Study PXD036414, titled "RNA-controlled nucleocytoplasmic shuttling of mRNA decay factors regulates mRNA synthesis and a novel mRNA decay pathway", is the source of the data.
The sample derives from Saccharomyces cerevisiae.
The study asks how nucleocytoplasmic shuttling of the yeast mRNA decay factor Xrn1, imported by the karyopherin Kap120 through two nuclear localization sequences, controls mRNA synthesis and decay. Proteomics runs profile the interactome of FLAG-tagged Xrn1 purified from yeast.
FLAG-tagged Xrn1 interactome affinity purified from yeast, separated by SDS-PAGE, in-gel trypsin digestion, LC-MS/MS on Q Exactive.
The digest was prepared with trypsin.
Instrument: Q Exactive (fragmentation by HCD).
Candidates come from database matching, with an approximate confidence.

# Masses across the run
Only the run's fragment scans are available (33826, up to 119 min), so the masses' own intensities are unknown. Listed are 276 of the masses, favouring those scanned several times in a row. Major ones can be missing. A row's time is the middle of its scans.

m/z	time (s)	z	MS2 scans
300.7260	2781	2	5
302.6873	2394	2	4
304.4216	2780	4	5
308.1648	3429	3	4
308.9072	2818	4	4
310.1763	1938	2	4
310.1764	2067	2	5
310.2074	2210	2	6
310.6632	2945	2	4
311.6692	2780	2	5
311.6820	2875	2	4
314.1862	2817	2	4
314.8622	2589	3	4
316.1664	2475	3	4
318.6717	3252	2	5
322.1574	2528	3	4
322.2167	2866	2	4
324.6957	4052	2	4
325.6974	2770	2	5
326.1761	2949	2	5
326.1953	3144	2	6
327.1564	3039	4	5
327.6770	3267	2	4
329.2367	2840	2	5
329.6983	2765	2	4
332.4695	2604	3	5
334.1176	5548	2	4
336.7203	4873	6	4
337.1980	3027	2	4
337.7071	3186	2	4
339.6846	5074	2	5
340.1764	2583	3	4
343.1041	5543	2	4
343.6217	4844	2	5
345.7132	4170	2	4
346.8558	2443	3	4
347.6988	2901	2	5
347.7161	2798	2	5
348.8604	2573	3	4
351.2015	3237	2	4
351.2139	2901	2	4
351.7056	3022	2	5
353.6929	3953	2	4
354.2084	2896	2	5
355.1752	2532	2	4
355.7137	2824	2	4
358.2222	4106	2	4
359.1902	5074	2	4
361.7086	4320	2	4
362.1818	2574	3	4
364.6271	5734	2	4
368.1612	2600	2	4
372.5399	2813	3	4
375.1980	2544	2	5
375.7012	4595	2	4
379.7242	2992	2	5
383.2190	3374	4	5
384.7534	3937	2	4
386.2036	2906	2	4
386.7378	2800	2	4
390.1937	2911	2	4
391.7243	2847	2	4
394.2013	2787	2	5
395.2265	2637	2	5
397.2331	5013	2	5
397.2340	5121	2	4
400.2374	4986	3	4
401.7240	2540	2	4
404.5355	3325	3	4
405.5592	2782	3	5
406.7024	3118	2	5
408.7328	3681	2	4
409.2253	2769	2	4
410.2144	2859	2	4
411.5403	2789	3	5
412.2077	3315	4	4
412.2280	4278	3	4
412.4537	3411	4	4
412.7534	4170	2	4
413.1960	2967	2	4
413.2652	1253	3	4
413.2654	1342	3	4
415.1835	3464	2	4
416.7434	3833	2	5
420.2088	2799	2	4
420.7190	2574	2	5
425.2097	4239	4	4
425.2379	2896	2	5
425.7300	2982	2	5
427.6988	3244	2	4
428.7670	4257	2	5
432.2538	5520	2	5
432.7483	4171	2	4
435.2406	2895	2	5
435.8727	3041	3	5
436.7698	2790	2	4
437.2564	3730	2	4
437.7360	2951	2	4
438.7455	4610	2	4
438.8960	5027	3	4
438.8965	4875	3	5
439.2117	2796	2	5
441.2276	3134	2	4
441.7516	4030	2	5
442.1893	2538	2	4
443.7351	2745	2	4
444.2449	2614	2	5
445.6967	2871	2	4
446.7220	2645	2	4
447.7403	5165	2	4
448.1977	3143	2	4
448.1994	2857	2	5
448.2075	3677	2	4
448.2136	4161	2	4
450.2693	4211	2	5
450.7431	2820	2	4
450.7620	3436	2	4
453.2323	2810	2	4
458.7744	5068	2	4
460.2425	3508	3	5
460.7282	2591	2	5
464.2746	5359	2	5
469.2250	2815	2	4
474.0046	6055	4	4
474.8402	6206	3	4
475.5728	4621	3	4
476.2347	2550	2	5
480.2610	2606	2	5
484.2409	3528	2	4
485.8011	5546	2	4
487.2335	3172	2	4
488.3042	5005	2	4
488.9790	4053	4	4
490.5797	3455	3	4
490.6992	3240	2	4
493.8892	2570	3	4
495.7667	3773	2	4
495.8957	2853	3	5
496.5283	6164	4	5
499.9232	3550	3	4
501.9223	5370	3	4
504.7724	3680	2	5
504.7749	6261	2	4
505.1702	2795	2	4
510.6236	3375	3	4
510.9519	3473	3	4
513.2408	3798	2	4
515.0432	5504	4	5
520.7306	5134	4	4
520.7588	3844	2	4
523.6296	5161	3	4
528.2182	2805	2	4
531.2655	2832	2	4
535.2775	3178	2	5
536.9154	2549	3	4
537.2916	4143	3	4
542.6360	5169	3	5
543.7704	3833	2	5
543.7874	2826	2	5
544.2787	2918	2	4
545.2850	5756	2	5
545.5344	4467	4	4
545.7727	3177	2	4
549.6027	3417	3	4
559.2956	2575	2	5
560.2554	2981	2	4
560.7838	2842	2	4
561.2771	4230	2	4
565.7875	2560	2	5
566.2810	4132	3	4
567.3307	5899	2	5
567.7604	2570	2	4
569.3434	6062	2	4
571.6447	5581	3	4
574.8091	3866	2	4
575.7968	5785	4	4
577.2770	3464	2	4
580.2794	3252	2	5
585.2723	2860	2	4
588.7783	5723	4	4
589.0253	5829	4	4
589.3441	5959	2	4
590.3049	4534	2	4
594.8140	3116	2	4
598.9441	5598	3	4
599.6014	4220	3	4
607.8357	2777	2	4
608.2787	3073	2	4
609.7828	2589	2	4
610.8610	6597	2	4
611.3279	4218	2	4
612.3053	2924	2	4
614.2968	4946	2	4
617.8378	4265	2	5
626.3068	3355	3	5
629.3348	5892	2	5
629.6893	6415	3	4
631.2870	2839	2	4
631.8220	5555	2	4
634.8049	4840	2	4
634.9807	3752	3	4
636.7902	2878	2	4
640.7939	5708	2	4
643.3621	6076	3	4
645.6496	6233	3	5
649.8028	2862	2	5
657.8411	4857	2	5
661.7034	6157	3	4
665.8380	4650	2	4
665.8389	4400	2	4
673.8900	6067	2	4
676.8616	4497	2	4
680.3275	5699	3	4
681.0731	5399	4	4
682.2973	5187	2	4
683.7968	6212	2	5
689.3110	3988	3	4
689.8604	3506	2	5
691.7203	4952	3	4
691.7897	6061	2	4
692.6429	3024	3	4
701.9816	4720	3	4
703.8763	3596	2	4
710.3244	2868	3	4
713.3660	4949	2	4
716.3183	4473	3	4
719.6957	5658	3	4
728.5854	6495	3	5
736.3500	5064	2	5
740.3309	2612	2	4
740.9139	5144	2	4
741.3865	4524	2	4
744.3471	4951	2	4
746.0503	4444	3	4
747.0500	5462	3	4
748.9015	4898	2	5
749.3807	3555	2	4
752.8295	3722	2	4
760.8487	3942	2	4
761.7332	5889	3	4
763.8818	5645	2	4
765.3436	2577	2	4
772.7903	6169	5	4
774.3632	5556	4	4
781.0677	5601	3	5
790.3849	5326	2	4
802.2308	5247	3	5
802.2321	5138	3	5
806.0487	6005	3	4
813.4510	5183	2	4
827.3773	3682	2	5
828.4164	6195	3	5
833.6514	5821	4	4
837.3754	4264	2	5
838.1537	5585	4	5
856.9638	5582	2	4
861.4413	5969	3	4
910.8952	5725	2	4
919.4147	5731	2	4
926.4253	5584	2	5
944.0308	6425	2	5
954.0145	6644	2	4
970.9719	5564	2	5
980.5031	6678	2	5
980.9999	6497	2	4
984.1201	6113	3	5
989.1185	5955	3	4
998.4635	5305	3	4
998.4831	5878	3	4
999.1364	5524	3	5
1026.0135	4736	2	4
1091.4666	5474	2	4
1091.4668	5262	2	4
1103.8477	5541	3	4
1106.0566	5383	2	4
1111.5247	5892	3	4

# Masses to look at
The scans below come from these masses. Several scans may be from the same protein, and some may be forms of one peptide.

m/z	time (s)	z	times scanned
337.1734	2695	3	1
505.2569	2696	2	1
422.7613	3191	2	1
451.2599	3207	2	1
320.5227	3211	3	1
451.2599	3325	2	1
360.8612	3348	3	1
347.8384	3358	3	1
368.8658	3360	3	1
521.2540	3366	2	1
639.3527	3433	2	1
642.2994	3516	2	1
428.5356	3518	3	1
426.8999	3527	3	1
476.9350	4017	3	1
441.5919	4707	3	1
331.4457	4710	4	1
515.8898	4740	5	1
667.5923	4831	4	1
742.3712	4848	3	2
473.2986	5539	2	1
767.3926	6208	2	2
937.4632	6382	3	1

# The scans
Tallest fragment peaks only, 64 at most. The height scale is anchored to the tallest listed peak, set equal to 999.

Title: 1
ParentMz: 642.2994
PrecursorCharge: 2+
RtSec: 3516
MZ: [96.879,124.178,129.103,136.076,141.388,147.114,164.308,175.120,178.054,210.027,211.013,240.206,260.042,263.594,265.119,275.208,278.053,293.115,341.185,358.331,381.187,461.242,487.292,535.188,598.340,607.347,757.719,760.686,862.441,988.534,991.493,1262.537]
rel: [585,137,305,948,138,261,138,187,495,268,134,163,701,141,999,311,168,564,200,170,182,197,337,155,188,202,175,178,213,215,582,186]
Peak labels:
  147.11 y1 +K
  275.21 y2 +K
  487.29 y4 +PD
  862.44 y7 +NFN
  991.49 y8 +E
  293.12 b2 +YE
  129.10 y1-H2O
  265.12 a2
  341.19 PDK internal
  136.08 immonium Y
Suggested sequence: YEENFNPDKK, 0.99

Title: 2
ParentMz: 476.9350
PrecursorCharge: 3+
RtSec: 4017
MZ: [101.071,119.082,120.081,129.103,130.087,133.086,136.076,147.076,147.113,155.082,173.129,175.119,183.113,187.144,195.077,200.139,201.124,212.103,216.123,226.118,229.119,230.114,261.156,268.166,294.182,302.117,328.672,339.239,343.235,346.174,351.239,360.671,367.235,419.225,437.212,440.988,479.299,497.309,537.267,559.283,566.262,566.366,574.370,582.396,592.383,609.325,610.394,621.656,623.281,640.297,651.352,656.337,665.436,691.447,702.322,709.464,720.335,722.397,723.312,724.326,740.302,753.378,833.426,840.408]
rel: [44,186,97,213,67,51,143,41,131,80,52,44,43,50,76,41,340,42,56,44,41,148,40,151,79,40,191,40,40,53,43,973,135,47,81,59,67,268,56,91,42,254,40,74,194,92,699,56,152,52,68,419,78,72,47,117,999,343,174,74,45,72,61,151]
Peak labels:
  147.11 y1 +K
  261.16 y2 +N
  419.23 y4 +SA
  566.26 y5 +M(ox)
  623.28 y6 +G
  720.34 y7 +P
  360.67 y7++
  343.24 b3 +KTI
  497.31 b5 +PG
  610.39 b6 +L
  709.46 b7 +V
  129.10 y1-H2O
  130.09 y1-NH3
  559.28 y6-CH4SO
  656.34 y7-CH4SO
  702.32 y7-H2O
  328.67 y7-CH4SO++
  479.30 b5-H2O
  592.38 b6-H2O
  691.45 b7-H2O
  582.40 a6
  155.08 PG internal
  268.17 IPG internal
  302.12 PGM(ox) internal
  367.24 PGLV internal
Suggested sequence: KTIPGLVPGM(ox)SANK, 0.99

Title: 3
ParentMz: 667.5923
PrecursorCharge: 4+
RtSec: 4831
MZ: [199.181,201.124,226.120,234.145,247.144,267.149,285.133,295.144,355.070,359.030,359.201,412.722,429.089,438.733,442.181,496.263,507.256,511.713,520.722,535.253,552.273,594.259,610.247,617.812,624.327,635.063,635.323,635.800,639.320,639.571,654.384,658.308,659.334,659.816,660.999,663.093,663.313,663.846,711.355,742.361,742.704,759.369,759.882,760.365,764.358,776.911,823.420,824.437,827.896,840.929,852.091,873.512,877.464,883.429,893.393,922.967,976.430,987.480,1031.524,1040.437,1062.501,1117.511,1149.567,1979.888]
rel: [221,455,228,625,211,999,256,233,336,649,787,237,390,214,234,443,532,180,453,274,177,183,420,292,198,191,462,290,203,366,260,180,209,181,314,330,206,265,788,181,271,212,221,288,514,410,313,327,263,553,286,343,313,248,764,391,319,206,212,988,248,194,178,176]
Peak labels:
  359.20 y3 +PSR
  496.26 y4 +H
  624.33 y5 +Q
  711.36 y6 +S
  824.44 y7 +I
  412.72 y7++
  759.37 y13++
  827.90 y14++ +H
  552.27 y14+++
  742.36 y19+++
  852.09 y22+++ +SNK
  639.32 y22++++
  201.12 b2 +IS
  659.33 b6
  840.93 b15++
  663.09 prec-H2O++++
  639.57 y22++++ iso1
Suggested sequence: ISNKSELQIHSSVQEYISQHPSR, 0.99

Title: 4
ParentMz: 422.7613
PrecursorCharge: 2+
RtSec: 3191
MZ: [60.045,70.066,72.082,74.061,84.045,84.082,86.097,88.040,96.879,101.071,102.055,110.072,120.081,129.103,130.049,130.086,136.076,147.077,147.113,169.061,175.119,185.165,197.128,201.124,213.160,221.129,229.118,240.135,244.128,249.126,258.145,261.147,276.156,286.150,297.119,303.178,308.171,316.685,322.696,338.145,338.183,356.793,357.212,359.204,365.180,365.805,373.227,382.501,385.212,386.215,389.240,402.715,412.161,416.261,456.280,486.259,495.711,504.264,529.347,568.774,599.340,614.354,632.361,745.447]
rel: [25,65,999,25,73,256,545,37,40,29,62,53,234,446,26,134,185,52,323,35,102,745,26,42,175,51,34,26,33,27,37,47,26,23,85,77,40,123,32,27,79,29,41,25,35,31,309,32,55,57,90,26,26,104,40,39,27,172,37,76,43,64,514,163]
Peak labels:
  147.11 y1 +K
  276.16 y2 +E
  389.24 y3 +L
  504.26 y4 +D
  632.36 y5 +K
  316.69 y5++
  745.45 y6 +L
  373.23 y6++
  213.16 b2 +VL
  456.28 b4 +KD
  129.10 y1-H2O
  130.09 y1-NH3
  258.15 y2-H2O
  486.26 y4-H2O
  614.35 y5-H2O
  308.17 y5-NH3++
  185.17 a2
  201.12 DL-CO internal
  229.12 DL internal
  244.13 KD internal
  357.21 LKD internal
  72.08 immonium V
  84.05 immonium E-H2O
  84.08 immonium K-NH3
  86.10 immonium L/I
  88.04 immonium D
  102.06 immonium E
Suggested sequence: VLKDLEK, 0.99

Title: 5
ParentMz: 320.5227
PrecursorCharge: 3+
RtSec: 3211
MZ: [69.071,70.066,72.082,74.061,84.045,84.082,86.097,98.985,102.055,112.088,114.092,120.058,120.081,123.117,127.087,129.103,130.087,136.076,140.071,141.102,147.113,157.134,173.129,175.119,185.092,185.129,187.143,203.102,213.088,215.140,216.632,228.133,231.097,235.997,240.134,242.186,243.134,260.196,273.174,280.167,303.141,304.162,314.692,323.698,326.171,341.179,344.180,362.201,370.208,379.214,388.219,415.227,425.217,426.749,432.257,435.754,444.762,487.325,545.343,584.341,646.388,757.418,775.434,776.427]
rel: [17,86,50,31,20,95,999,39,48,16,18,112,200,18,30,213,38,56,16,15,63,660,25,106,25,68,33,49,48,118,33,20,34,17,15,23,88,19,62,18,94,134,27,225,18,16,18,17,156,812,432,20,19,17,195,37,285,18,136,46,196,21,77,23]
Peak labels:
  175.12 y1 +R
  304.16 y2 +E
  432.26 y3 +K
  216.63 y3++
  545.34 y4 +L
  273.17 y4++
  646.39 y5 +T
  323.70 y5++
  775.43 y6 +E
  388.22 y6++
  444.76 y7++ +I
  185.13 b2 +AI
  314.69 y5-H2O++
  757.42 y6-H2O
  379.21 y6-H2O++
  435.75 y7-H2O++
  157.13 a2
  187.14 TL-CO internal
  203.10 ET-CO internal
  213.09 ET-H2O internal
  215.14 TL internal
  231.10 ET internal
  242.19 LK internal
  243.13 IE internal
  326.17 IET-H2O internal
  344.18 IET internal
  74.06 immonium T
  84.05 immonium E-H2O
  84.08 immonium K-NH3
  86.10 immonium L/I
  102.06 immonium E
  112.09 immonium R-NH3
Suggested sequence: AIETLKER, 0.99

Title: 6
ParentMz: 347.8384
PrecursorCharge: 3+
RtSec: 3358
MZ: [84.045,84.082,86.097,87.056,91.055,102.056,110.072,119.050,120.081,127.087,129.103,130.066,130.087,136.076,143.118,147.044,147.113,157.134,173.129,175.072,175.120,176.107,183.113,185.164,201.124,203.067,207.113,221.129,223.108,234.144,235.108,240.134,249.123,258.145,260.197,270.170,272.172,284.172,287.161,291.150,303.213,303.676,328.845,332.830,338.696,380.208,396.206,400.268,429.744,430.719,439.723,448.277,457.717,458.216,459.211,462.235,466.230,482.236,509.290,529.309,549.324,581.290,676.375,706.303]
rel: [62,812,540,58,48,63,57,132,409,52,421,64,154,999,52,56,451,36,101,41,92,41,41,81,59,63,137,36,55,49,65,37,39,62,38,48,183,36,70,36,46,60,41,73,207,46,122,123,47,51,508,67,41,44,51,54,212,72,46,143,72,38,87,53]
Peak labels:
  175.12 y1 +R
  272.17 y2 +P
  400.27 y3 +K
  529.31 y4 +E
  676.38 y5 +F
  338.70 y5++
  396.21 y6++ +D
  439.72 y7++ +S
  430.72 y7-H2O++
  223.11 a2
  84.05 immonium E-H2O
  84.08 immonium K-NH3
  102.06 immonium E
  120.08 immonium F
  136.08 immonium Y
Suggested sequence: YSDFEKPR, 0.99

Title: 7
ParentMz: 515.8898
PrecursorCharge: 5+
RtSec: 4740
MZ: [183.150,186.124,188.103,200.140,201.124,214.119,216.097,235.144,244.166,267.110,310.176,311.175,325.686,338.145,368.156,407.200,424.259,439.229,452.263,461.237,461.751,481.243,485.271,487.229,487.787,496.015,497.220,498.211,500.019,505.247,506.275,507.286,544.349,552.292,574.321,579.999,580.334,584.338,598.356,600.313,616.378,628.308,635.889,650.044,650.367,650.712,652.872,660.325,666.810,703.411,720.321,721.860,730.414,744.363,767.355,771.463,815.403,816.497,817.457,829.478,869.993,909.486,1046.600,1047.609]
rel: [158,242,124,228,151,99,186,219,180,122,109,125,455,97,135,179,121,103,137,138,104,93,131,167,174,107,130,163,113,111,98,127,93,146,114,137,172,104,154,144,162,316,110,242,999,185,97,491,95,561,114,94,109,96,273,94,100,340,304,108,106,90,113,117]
Peak labels:
  244.17 y2 +PK
  452.26 y4 +HA
  650.37 y6 +PT
  325.69 y6++
  1046.60 y10
  580.00 y16+++
  650.04 y18+++ +PL
  628.31 b5
  909.49 b8 +PLA
  497.22 b4-H2O
  600.31 a5
  368.16 TEH internal
  481.24 TEHI internal
  580.33 y16+++ iso1
  1047.61 y10 iso1
Suggested sequence: FTEHIPLALQNHKPVSIPTHAPK, 0.90

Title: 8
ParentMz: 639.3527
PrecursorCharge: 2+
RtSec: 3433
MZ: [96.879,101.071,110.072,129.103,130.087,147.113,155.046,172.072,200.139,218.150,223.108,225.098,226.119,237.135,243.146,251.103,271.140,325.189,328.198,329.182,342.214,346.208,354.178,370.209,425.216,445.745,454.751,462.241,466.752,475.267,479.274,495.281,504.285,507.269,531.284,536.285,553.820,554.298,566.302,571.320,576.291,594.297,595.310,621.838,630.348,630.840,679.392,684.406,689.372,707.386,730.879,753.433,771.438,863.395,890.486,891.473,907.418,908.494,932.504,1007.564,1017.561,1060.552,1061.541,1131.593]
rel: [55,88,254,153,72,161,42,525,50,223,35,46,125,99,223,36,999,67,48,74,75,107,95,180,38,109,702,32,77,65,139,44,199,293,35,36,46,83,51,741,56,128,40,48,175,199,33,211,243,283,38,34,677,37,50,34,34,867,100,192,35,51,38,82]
Peak labels:
  147.11 y1 +K
  218.15 y2 +A
  346.21 y3 +Q
  571.32 y5 +PQ
  684.41 y6 +L
  771.44 y7 +S
  908.49 y8 +H
  454.75 y8++
  1007.56 y9 +V
  504.29 y9++
  553.82 y10++ +V
  172.07 b2 +GN
  271.14 b3 +V
  370.21 b4 +V
  507.27 b5 +H
  594.30 b6 +S
  707.39 b7 +L
  932.50 b9 +PQ
  466.75 b9++
  1060.55 b10 +Q
  1131.59 b11 +A
  566.30 b11++
  129.10 y1-H2O
  130.09 y1-NH3
  200.14 y2-H2O
  328.20 y3-H2O
  329.18 y3-NH3
  554.30 y5-NH3
  753.43 y7-H2O
  890.49 y8-H2O
  891.47 y8-NH3
  445.75 y8-H2O++
  495.28 y9-H2O++
  155.05 b2-NH3
  576.29 b6-H2O
  689.37 b7-H2O
  243.15 a3
  342.21 a4
  479.27 a5
  679.39 a7
  630.35 prec-H2O++
  630.84 prec-NH3++
  225.10 HS internal
  226.12 PQ internal
  237.14 VH internal
  354.18 PQQ internal
  425.22 PQQA internal
  101.07 immonium Q
  110.07 immonium H
Suggested sequence: GNVVHSLPQQAK, 0.99

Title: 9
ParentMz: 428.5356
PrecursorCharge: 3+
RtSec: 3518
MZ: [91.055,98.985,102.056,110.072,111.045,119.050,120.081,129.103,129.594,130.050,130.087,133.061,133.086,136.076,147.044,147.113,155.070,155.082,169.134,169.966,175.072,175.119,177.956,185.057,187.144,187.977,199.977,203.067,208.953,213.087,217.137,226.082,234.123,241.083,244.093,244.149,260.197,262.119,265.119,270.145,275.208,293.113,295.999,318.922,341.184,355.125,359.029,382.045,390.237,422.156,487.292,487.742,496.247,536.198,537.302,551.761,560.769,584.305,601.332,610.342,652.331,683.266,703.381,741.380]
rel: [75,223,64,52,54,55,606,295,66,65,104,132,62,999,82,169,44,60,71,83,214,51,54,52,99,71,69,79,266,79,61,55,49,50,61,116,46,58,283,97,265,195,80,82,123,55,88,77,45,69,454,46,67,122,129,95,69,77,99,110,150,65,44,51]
The same neutral mass as scan 1, at another charge and at about the same time. Recurring here: that scan's b2, y1, y2 and y4.
Peak labels:
  147.11 y1 +K
  275.21 y2 +K
  390.24 y3 +D
  487.29 y4 +P
  244.15 y4++
  601.33 y5 +N
  496.25 y8++ +ENF
  560.77 y9++ +E
  293.11 b2 +YE
  422.16 b3 +E
  536.20 b4 +N
  683.27 b5 +F
  129.10 y1-H2O
  130.09 y1-NH3
  129.59 y2-NH3++
  584.31 y5-NH3
  551.76 y9-H2O++
  265.12 a2
  213.09 PD internal
  226.08 EN-H2O internal
  234.12 NF-CO internal
  244.09 EN internal
  262.12 NF internal
  341.18 PDK internal
  102.06 immonium E
  120.08 immonium F
  136.08 immonium Y
Suggested sequence: YEENFNPDKK, 0.99

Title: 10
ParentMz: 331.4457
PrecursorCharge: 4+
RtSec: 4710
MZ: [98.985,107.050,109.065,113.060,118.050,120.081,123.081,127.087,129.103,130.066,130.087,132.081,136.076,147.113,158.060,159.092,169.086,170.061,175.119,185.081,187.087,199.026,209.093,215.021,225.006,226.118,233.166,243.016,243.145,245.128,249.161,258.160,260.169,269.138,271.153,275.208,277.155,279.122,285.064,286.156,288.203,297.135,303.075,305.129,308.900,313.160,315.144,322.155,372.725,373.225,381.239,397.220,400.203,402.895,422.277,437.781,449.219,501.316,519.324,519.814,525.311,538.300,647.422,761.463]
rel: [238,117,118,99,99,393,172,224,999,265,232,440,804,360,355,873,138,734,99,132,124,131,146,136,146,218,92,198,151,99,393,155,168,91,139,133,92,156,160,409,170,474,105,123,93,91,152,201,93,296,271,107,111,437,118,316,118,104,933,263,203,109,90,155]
Peak labels:
  147.11 y1 +K
  275.21 y2 +K
  422.28 y3 +F
  519.32 y4 +P
  260.17 y4++
  647.42 y5 +K
  761.46 y6 +N
  381.24 y6++
  437.78 y7++ +L
  286.16 b2 +VW
  449.22 b3 +Y
  129.10 y1-H2O
  130.09 y1-NH3
  501.32 y4-H2O
  372.73 y6-NH3++
  258.16 a2
  373.23 KPF internal
  120.08 immonium F
  136.08 immonium Y
  159.09 immonium W
Suggested sequence: VWYLNKPFKK, 0.99

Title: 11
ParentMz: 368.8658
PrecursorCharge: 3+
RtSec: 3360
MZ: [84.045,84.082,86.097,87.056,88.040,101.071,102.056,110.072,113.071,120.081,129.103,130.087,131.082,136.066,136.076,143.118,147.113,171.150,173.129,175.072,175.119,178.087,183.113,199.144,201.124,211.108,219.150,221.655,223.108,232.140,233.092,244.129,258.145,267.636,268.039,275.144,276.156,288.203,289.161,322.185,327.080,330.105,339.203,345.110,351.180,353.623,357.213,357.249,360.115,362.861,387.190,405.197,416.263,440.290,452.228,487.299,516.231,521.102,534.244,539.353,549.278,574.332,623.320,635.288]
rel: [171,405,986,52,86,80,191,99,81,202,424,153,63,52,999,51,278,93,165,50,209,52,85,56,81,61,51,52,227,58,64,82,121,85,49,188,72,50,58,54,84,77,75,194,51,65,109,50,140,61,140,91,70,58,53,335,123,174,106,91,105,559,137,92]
Peak labels:
  147.11 y1 +K
  276.16 y2 +E
  405.20 y3 +E
  534.24 y4 +E
  635.29 y5 +T
  244.13 b2 +DK
  357.21 b3 +L
  129.10 y1-H2O
  130.09 y1-NH3
  258.15 y2-H2O
  387.19 y3-H2O
  516.23 y4-H2O
  339.20 b3-H2O
  88.04 a1
  362.86 prec-H2O+++
  84.05 immonium E-H2O
  84.08 immonium K-NH3
  86.10 immonium L/I
  102.06 immonium E
Suggested sequence: DKLLTEEEK, 0.99

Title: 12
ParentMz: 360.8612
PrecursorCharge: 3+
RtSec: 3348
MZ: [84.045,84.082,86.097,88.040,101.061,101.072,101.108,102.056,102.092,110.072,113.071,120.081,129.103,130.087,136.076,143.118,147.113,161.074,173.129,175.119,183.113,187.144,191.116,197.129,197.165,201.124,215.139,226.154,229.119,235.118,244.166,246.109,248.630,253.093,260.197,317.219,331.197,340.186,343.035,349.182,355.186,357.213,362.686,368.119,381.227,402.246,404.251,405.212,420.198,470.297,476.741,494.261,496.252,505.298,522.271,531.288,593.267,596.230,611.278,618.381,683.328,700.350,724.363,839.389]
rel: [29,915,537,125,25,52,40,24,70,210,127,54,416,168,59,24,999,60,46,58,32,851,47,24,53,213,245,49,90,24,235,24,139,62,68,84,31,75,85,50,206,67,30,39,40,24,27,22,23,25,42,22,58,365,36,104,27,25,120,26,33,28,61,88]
Peak labels:
  147.11 y1 +K
  244.17 y2 +P
  381.23 y3 +H
  191.12 y3++
  496.25 y4 +D
  248.63 y4++
  611.28 y5 +D
  724.36 y6 +L
  362.69 y6++
  839.39 y7 +D
  420.20 y7++
  476.74 y8++ +L
  357.21 b3 +KLD
  470.30 b4 +L
  700.35 b6 +DD
  129.10 y1-H2O
  130.09 y1-NH3
  226.15 y2-H2O
  593.27 y5-H2O
  340.19 b3-NH3
  683.33 b6-NH3
  101.11 a1
  355.19 prec-NH3+++
  201.12 LD-CO internal
  229.12 LD internal
  235.12 HP internal
  253.09 DH internal
  368.12 DDH internal
  84.08 immonium K-NH3
  86.10 immonium L/I
  88.04 immonium D
  110.07 immonium H
Suggested sequence: KLDLDDHPK, 0.99

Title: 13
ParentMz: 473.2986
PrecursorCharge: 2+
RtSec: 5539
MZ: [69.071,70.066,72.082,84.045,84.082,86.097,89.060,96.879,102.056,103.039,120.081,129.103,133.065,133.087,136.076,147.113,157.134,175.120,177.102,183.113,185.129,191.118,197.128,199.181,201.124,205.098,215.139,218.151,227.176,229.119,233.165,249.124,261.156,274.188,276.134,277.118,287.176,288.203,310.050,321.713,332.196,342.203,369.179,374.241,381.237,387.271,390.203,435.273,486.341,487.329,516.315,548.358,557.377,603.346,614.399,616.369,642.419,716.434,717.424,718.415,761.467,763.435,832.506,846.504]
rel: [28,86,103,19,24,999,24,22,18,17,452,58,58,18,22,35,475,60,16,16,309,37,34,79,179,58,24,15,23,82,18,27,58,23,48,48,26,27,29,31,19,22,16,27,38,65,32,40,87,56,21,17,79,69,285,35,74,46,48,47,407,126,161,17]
Peak labels:
  175.12 y1 +R
  274.19 y2 +V
  387.27 y3 +L
  486.34 y4 +V
  557.38 y5 +A
  614.40 y6 +G
  761.47 y7 +F
  381.24 y7++
  832.51 y8 +A
  185.13 b2 +IA
  332.20 b3 +F
  157.13 a2
  177.10 FG-CO internal
  205.10 FG internal
  276.13 AFG internal
  72.08 immonium V
  86.10 immonium L/I
  120.08 immonium F
Suggested sequence: IAFGAVLVR, 0.99

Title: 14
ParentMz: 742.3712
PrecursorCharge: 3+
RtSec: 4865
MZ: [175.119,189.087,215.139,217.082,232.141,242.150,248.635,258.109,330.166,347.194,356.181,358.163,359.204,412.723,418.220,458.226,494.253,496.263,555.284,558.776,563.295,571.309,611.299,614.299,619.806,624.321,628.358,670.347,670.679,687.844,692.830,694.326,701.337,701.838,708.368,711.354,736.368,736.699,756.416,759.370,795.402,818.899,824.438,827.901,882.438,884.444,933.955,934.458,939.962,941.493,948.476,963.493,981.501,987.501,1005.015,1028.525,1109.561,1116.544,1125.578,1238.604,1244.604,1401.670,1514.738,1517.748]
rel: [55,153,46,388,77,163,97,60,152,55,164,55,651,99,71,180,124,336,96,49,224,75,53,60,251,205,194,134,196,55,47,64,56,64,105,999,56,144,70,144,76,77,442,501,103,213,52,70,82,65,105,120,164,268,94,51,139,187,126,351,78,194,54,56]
Compared with scan 3, this peptide measures about 442.25 Da lighter. Shared peaks include that scan's y3, y4, y5, y6, y7, y7++, y13++ and y14++. Shifted by that mass, divided by the ion's charge: scan 3's b6 to 217.08 (b2 here), b15++ to 619.81 (b11++ here).
Peak labels:
  175.12 y1 +R
  359.20 y3 +PS
  496.26 y4 +H
  248.64 y4++
  624.32 y5 +Q
  711.35 y6 +S
  356.18 y6++
  824.44 y7 +I
  412.72 y7++
  987.50 y8 +Y
  494.25 y8++
  1116.54 y9 +E
  558.78 y9++
  1244.60 y10 +Q
  1517.75 y13 +SSV
  759.37 y13++
  827.90 y14++ +H
  884.44 y15++ +I
  948.48 y16++ +Q
  1005.02 y17++ +L
  670.35 y17+++
  217.08 b2 +SE
  330.17 b3 +L
  458.23 b4 +Q
  571.31 b5 +I
  708.37 b6 +H
  795.40 b7 +S
  882.44 b8 +S
  981.50 b9 +V
  1109.56 b10 +Q
  555.28 b10++
  1238.60 b11 +E
  619.81 b11++
  1401.67 b12 +Y
  701.34 b12++
  1514.74 b13 +I
  933.96 b16++ +SQH
  694.33 y6-NH3
  818.90 y14-H2O++
  939.96 y16-NH3++
  963.49 b9-H2O
  692.83 b12-NH3++
  189.09 a2
  736.37 prec-H2O+++
  736.70 prec-NH3+++
  242.15 LQ internal
  258.11 QE internal
  670.68 y17+++ iso1
  701.84 b12++ iso1
  934.46 b16++ iso1
Suggested sequence: SELQIHSSVQEYISQHPSR, 0.99

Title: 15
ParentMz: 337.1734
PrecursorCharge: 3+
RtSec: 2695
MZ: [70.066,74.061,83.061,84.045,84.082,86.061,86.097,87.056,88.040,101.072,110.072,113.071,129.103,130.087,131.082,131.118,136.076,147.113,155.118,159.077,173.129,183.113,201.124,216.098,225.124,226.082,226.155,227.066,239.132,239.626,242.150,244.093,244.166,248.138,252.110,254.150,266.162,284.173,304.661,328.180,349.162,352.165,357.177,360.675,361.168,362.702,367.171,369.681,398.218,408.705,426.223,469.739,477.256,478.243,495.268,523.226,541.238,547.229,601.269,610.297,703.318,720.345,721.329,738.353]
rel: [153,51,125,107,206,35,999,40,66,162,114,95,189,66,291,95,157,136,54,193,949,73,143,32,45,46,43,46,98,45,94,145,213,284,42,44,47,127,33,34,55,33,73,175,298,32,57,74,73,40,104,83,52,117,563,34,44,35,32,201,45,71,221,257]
Peak labels:
  147.11 y1 +K
  74.06 y1++
  284.17 y2 +H
  398.22 y3 +N
  495.27 y4 +P
  248.14 y4++
  610.30 y5 +D
  738.35 y6 +Q
  369.68 y6++
  426.22 y7++ +I
  469.74 y8++ +S
  159.08 b2 +AS
  129.10 y1-H2O
  130.09 y1-NH3
  266.16 y2-H2O
  477.26 y4-H2O
  478.24 y4-NH3
  239.63 y4-NH3++
  720.35 y6-H2O
  721.33 y6-NH3
  360.68 y6-H2O++
  361.17 y6-NH3++
  254.15 b3-H2O
  131.08 a2
  244.17 a3
  173.13 SI-CO internal
  183.11 SI-H2O internal
  201.12 SI internal
  216.10 QD-CO internal
  242.15 IQ internal
  244.09 QD internal
  252.11 NH internal
  349.16 PNH internal
  357.18 IQD internal
  70.07 immonium P
  84.05 immonium Q-NH3
  84.08 immonium K-NH3
  86.10 immonium L/I
  87.06 immonium N
  88.04 immonium D
  101.07 immonium Q
  110.07 immonium H
Suggested sequence: ASIQDPNHK, 0.99

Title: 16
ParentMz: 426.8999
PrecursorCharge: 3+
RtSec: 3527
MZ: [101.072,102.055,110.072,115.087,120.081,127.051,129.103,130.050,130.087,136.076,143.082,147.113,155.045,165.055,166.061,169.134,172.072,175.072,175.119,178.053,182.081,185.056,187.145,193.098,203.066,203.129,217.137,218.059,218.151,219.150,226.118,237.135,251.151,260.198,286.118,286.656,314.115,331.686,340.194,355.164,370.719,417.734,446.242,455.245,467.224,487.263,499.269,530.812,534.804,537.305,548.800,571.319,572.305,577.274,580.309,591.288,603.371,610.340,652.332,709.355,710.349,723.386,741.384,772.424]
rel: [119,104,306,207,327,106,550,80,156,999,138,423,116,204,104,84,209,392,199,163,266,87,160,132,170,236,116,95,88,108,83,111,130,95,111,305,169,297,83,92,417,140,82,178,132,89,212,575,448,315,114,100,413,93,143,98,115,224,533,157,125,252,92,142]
Peak labels:
  147.11 y1 +K
  218.15 y2 +A
  572.31 y5 +PQ(deam)Q
  286.66 y5++
  772.42 y7 +SL
  455.25 y8++ +H
  172.07 b2 +GN
  129.10 y1-H2O
  130.09 y1-NH3
  446.24 y8-H2O++
  155.05 b2-NH3
  577.27 b6-NH3
  101.07 immonium Q
  110.07 immonium H
Suggested sequence: GNVVHSLPQ(deam)QAK, 0.50 / GNVVHSLPQQ(deam)AK, 0.50
The site of the modification is ambiguous.

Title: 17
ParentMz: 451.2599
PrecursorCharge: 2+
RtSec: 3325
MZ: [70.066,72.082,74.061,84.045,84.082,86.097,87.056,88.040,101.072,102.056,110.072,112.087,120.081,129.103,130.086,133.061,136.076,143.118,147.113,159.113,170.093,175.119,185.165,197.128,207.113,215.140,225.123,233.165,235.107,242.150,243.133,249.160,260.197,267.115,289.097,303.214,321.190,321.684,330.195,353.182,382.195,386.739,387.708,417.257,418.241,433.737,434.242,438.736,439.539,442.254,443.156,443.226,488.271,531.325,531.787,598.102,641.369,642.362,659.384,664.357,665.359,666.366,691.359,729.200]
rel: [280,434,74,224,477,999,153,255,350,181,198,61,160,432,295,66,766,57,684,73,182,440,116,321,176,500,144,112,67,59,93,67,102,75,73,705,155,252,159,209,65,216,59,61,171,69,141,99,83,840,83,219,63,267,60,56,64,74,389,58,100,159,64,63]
Peak labels:
  175.12 y1 +R
  303.21 y2 +K
  418.24 y3 +D
  531.33 y4 +L
  659.38 y5 +Q
  330.20 y5++
  386.74 y6++ +L
  243.13 b2 +EL
  641.37 y5-H2O
  642.36 y5-NH3
  321.19 y5-H2O++
  321.68 y5-NH3++
  225.12 b2-H2O
  353.18 b3-H2O
  102.06 a1
  215.14 a2
  442.25 prec-H2O++
  242.15 LQ internal
  84.05 immonium E-H2O
  84.08 immonium K-NH3
  86.10 immonium L/I
  88.04 immonium D
  101.07 immonium Q
  112.09 immonium R-NH3
Suggested sequence: ELQLDKR, 0.99

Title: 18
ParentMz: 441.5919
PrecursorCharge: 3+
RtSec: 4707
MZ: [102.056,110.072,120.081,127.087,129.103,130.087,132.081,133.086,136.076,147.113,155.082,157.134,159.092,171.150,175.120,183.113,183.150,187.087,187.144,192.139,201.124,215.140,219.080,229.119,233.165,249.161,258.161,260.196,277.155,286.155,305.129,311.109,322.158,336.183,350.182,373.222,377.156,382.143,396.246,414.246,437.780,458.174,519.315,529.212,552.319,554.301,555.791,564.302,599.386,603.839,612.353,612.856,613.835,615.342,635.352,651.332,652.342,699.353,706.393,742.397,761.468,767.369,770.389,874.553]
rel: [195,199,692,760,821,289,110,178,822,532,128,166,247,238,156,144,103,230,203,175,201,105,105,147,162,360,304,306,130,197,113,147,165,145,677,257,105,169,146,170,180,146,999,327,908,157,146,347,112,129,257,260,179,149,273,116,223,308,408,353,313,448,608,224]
Same neutral mass as scan 10, at another charge and at about the same time. Recurring here: scan 10's b2, y1, y6 and y7++.
Peak labels:
  147.11 y1 +K
  761.47 y6
  874.55 y7 +L
  437.78 y7++
  519.32 y8++ +Y
  612.35 y9++ +W
  286.16 b2 +VW
  129.10 y1-H2O
  130.09 y1-NH3
  603.84 y9-NH3++
  258.16 a2
  373.22 KPF internal
  120.08 immonium F
  136.08 immonium Y
  159.09 immonium W
  612.86 y9++ iso1
Suggested sequence: VWYLNKPFKK, 0.99

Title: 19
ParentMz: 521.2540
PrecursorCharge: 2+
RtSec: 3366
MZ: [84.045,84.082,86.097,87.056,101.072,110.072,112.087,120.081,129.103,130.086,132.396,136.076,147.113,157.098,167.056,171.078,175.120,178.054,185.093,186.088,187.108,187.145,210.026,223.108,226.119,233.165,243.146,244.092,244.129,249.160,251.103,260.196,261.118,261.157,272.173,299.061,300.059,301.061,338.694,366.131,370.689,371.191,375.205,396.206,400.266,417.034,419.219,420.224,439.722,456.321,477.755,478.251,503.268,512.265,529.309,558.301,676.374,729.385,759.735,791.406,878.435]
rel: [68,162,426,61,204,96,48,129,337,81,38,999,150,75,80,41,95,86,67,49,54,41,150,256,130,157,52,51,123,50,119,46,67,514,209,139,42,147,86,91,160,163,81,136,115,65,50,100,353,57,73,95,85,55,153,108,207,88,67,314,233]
Same neutral mass as scan 6, at another charge and at about the same time. Recurring here: scan 6's y1, y2, y3, y4, y5, y5++, y6++ and y7++.
Peak labels:
  175.12 y1 +R
  272.17 y2 +P
  400.27 y3 +K
  529.31 y4 +E
  676.37 y5 +F
  338.69 y5++
  791.41 y6 +D
  396.21 y6++
  878.44 y7 +S
  439.72 y7++
  251.10 b2 +YS
  366.13 b3 +D
  223.11 a2
  84.05 immonium E-H2O
  84.08 immonium K-NH3
  112.09 immonium R-NH3
  120.08 immonium F
  136.08 immonium Y
Suggested sequence: YSDFEKPR, 0.99

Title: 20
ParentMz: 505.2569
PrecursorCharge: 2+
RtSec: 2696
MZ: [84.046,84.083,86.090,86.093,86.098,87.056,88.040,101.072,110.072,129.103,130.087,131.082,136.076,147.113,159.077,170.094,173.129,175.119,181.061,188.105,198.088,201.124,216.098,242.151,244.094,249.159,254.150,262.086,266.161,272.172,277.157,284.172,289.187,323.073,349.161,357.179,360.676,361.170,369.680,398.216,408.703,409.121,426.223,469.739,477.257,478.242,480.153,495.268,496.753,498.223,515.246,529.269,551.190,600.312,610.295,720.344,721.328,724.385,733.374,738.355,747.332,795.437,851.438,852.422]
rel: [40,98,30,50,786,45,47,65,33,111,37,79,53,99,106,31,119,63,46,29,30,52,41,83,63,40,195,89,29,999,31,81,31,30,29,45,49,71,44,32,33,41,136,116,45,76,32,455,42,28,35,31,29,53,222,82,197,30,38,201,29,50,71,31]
Same neutral mass as scan 15, at another charge and at about the same time. The peaks in common include that scan's y2, y3, y4, y5, y6, y6++, y7++ and y8++.
Peak labels:
  147.11 y1 +K
  284.17 y2 +H
  398.22 y3 +N
  495.27 y4 +P
  610.30 y5 +D
  738.36 y6 +Q
  369.68 y6++
  851.44 y7 +I
  426.22 y7++
  469.74 y8++ +S
  159.08 b2 +AS
  515.25 b5 +IQD
  129.10 y1-H2O
  130.09 y1-NH3
  266.16 y2-H2O
  477.26 y4-H2O
  478.24 y4-NH3
  720.34 y6-H2O
  721.33 y6-NH3
  360.68 y6-H2O++
  361.17 y6-NH3++
  254.15 b3-H2O
  498.22 b5-NH3
  131.08 a2
  173.13 SI-CO internal
  201.12 SI internal
  216.10 QD-CO internal
  242.15 IQ internal
  244.09 QD internal
  349.16 PNH internal
  357.18 IQD internal
  86.10 immonium L/I
  87.06 immonium N
  88.04 immonium D
  101.07 immonium Q
  110.07 immonium H
Suggested sequence: ASIQDPNHK, 0.99

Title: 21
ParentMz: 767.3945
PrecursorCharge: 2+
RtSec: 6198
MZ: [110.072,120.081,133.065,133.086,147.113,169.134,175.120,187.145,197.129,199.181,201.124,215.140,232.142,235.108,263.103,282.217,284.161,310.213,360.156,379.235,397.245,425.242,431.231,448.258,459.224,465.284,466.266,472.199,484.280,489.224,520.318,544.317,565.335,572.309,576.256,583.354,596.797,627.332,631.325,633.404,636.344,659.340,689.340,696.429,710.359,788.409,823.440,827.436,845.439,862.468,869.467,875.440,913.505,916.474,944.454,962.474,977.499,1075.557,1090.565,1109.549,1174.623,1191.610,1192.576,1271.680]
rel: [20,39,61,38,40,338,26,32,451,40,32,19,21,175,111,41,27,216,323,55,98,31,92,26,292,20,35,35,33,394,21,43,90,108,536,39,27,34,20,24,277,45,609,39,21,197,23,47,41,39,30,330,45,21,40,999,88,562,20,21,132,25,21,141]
Peak labels:
  175.12 y1 +R
  232.14 y2 +G
  489.22 y4 +PC(cam)
  576.26 y5 +S
  689.34 y6 +L
  788.41 y7 +V
  875.44 y8 +S
  962.47 y9 +S
  1075.56 y10 +I
  1174.62 y11 +V
  1271.68 y12 +P
  636.34 y12++
  263.10 b2 +DF
  360.16 b3 +P
  459.22 b4 +V
  572.31 b5 +I
  659.34 b6 +S
  845.44 b8 +SV
  472.20 y4-NH3
  944.45 y9-H2O
  627.33 y12-H2O++
  827.44 b8-H2O
  235.11 a2
  431.23 a4
  544.32 a5
  169.13 PV-CO internal
  197.13 PV internal
  201.12 IS internal
  310.21 PVI internal
  397.25 PVIS internal
  484.28 PVISS internal
  120.08 immonium F
Suggested sequence: DFPVISSVLSPC(cam)GR, 0.99
Looks chimeric with: IITHPNFNGNTLDNDIM(ox)LIK (3+, m/z 767.06): y1 147.11, b4 465.28, y4 520.32, y5 633.40, y7 862.47, y8 977.50

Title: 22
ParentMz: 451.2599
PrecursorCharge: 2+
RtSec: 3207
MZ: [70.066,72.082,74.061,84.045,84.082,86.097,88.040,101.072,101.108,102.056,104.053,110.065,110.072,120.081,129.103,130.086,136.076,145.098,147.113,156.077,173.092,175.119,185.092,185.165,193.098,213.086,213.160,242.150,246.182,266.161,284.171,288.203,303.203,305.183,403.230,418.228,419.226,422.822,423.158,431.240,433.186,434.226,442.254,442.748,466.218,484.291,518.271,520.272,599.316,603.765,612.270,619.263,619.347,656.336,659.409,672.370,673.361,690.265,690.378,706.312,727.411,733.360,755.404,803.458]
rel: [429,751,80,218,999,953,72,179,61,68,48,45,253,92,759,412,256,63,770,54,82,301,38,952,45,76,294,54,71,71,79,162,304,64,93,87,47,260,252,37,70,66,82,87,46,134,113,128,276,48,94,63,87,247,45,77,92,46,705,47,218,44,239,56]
Peak labels:
  147.11 y1 +K
  246.18 y2 +V
  303.20 y3 +G
  418.23 y4 +N(deam)
  484.29 b4
  599.32 b5 +N(deam)
  656.34 b6 +G
  755.40 b7 +V
  129.10 y1-H2O
  130.09 y1-NH3
  727.41 a7
  442.25 prec-H2O++
  442.75 prec-NH3++
  72.08 immonium V
  84.08 immonium K-NH3
  86.10 immonium L/I
  88.04 immonium D
  101.11 immonium K
Suggested sequence: LRVDN(deam)GVK, 0.98

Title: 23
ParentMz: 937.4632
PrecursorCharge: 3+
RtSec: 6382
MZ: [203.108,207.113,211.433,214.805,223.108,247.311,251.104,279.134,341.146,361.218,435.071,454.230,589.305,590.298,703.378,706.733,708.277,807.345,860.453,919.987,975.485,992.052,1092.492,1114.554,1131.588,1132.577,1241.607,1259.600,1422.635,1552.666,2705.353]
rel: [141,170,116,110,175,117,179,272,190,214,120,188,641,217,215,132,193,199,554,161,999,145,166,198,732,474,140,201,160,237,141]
Peak labels:
  361.22 y3 +SVR
  589.31 y6 +GGN
  860.45 y9 +GTL
  975.49 y10 +N(deam)
  1131.59 y12 +GV
  251.10 b2 +SY
  1114.55 y12-NH3
  1241.61 y13-H2O
  2705.35 y25-H2O
  223.11 a2
Suggested sequence: SYYGENTLYLLSFQGVN(deam)GTLGGNSVR, 0.60

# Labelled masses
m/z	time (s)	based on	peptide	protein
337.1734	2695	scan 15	ASIQDPNHK	YGR054W
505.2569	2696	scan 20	ASIQDPNHK	YGR054W
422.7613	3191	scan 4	VLKDLEK	YGR054W (or a close relative)
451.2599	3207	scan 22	LRVDN(deam)GVK	YGR054W
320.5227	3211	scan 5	AIETLKER	YGR054W
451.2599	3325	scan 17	ELQLDKR	NOP14
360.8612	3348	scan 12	KLDLDDHPK	NOP14
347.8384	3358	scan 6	YSDFEKPR	NOP14
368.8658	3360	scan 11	DKLLTEEEK	NOP14
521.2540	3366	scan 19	YSDFEKPR	NOP14
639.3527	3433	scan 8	GNVVHSLPQQAK	YGR054W
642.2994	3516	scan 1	YEENFNPDKK	NOP14
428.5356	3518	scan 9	YEENFNPDKK	NOP14
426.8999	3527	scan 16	GNVVHSLPQ(deam)QAK (site uncertain)	YGR054W
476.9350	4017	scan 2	KTIPGLVPGM(ox)SANK	YGR054W
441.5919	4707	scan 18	VWYLNKPFKK	YGR054W
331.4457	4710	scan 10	VWYLNKPFKK	YGR054W
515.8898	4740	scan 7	FTEHIPLALQNHKPVSIPTHAPK	NOP14
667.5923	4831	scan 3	ISNKSELQIHSSVQEYISQHPSR	YGR054W
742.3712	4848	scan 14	SELQIHSSVQEYISQHPSR	YGR054W
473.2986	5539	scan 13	IAFGAVLVR	NOP14
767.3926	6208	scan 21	DFPVISSVLSPC(cam)GR	YGR054W
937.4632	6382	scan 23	SYYGENTLYLLSFQGVN(deam)GTLGGNSVR (uncertain)	YGR054W, if the peptide is right

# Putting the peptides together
- Scans 1, 6, 7, 9, 11, 12, 13, 17 and 19: 7 peptides of Nucleolar complex protein 14 (NOP14, Q99207). These scans cover residues 121-129, 276-282, 393-401, 540-548, 675-682 and 694-726 of its 810 residues.
- Scans 2, 3, 4, 5, 8, 10, 14, 15, 16, 18, 20, 21 and 22: 10 peptides of Eukaryotic translation initiation factor 2A (YGR054W, P53235). These scans cover residues 31-44, 92-100, 104-113, 324-335, 400-407, 469-491, 532-545, 602-609 and 630-636 of its 642 residues. 1 of the peptides could also come from a close relative. Scan 23 may belong here too.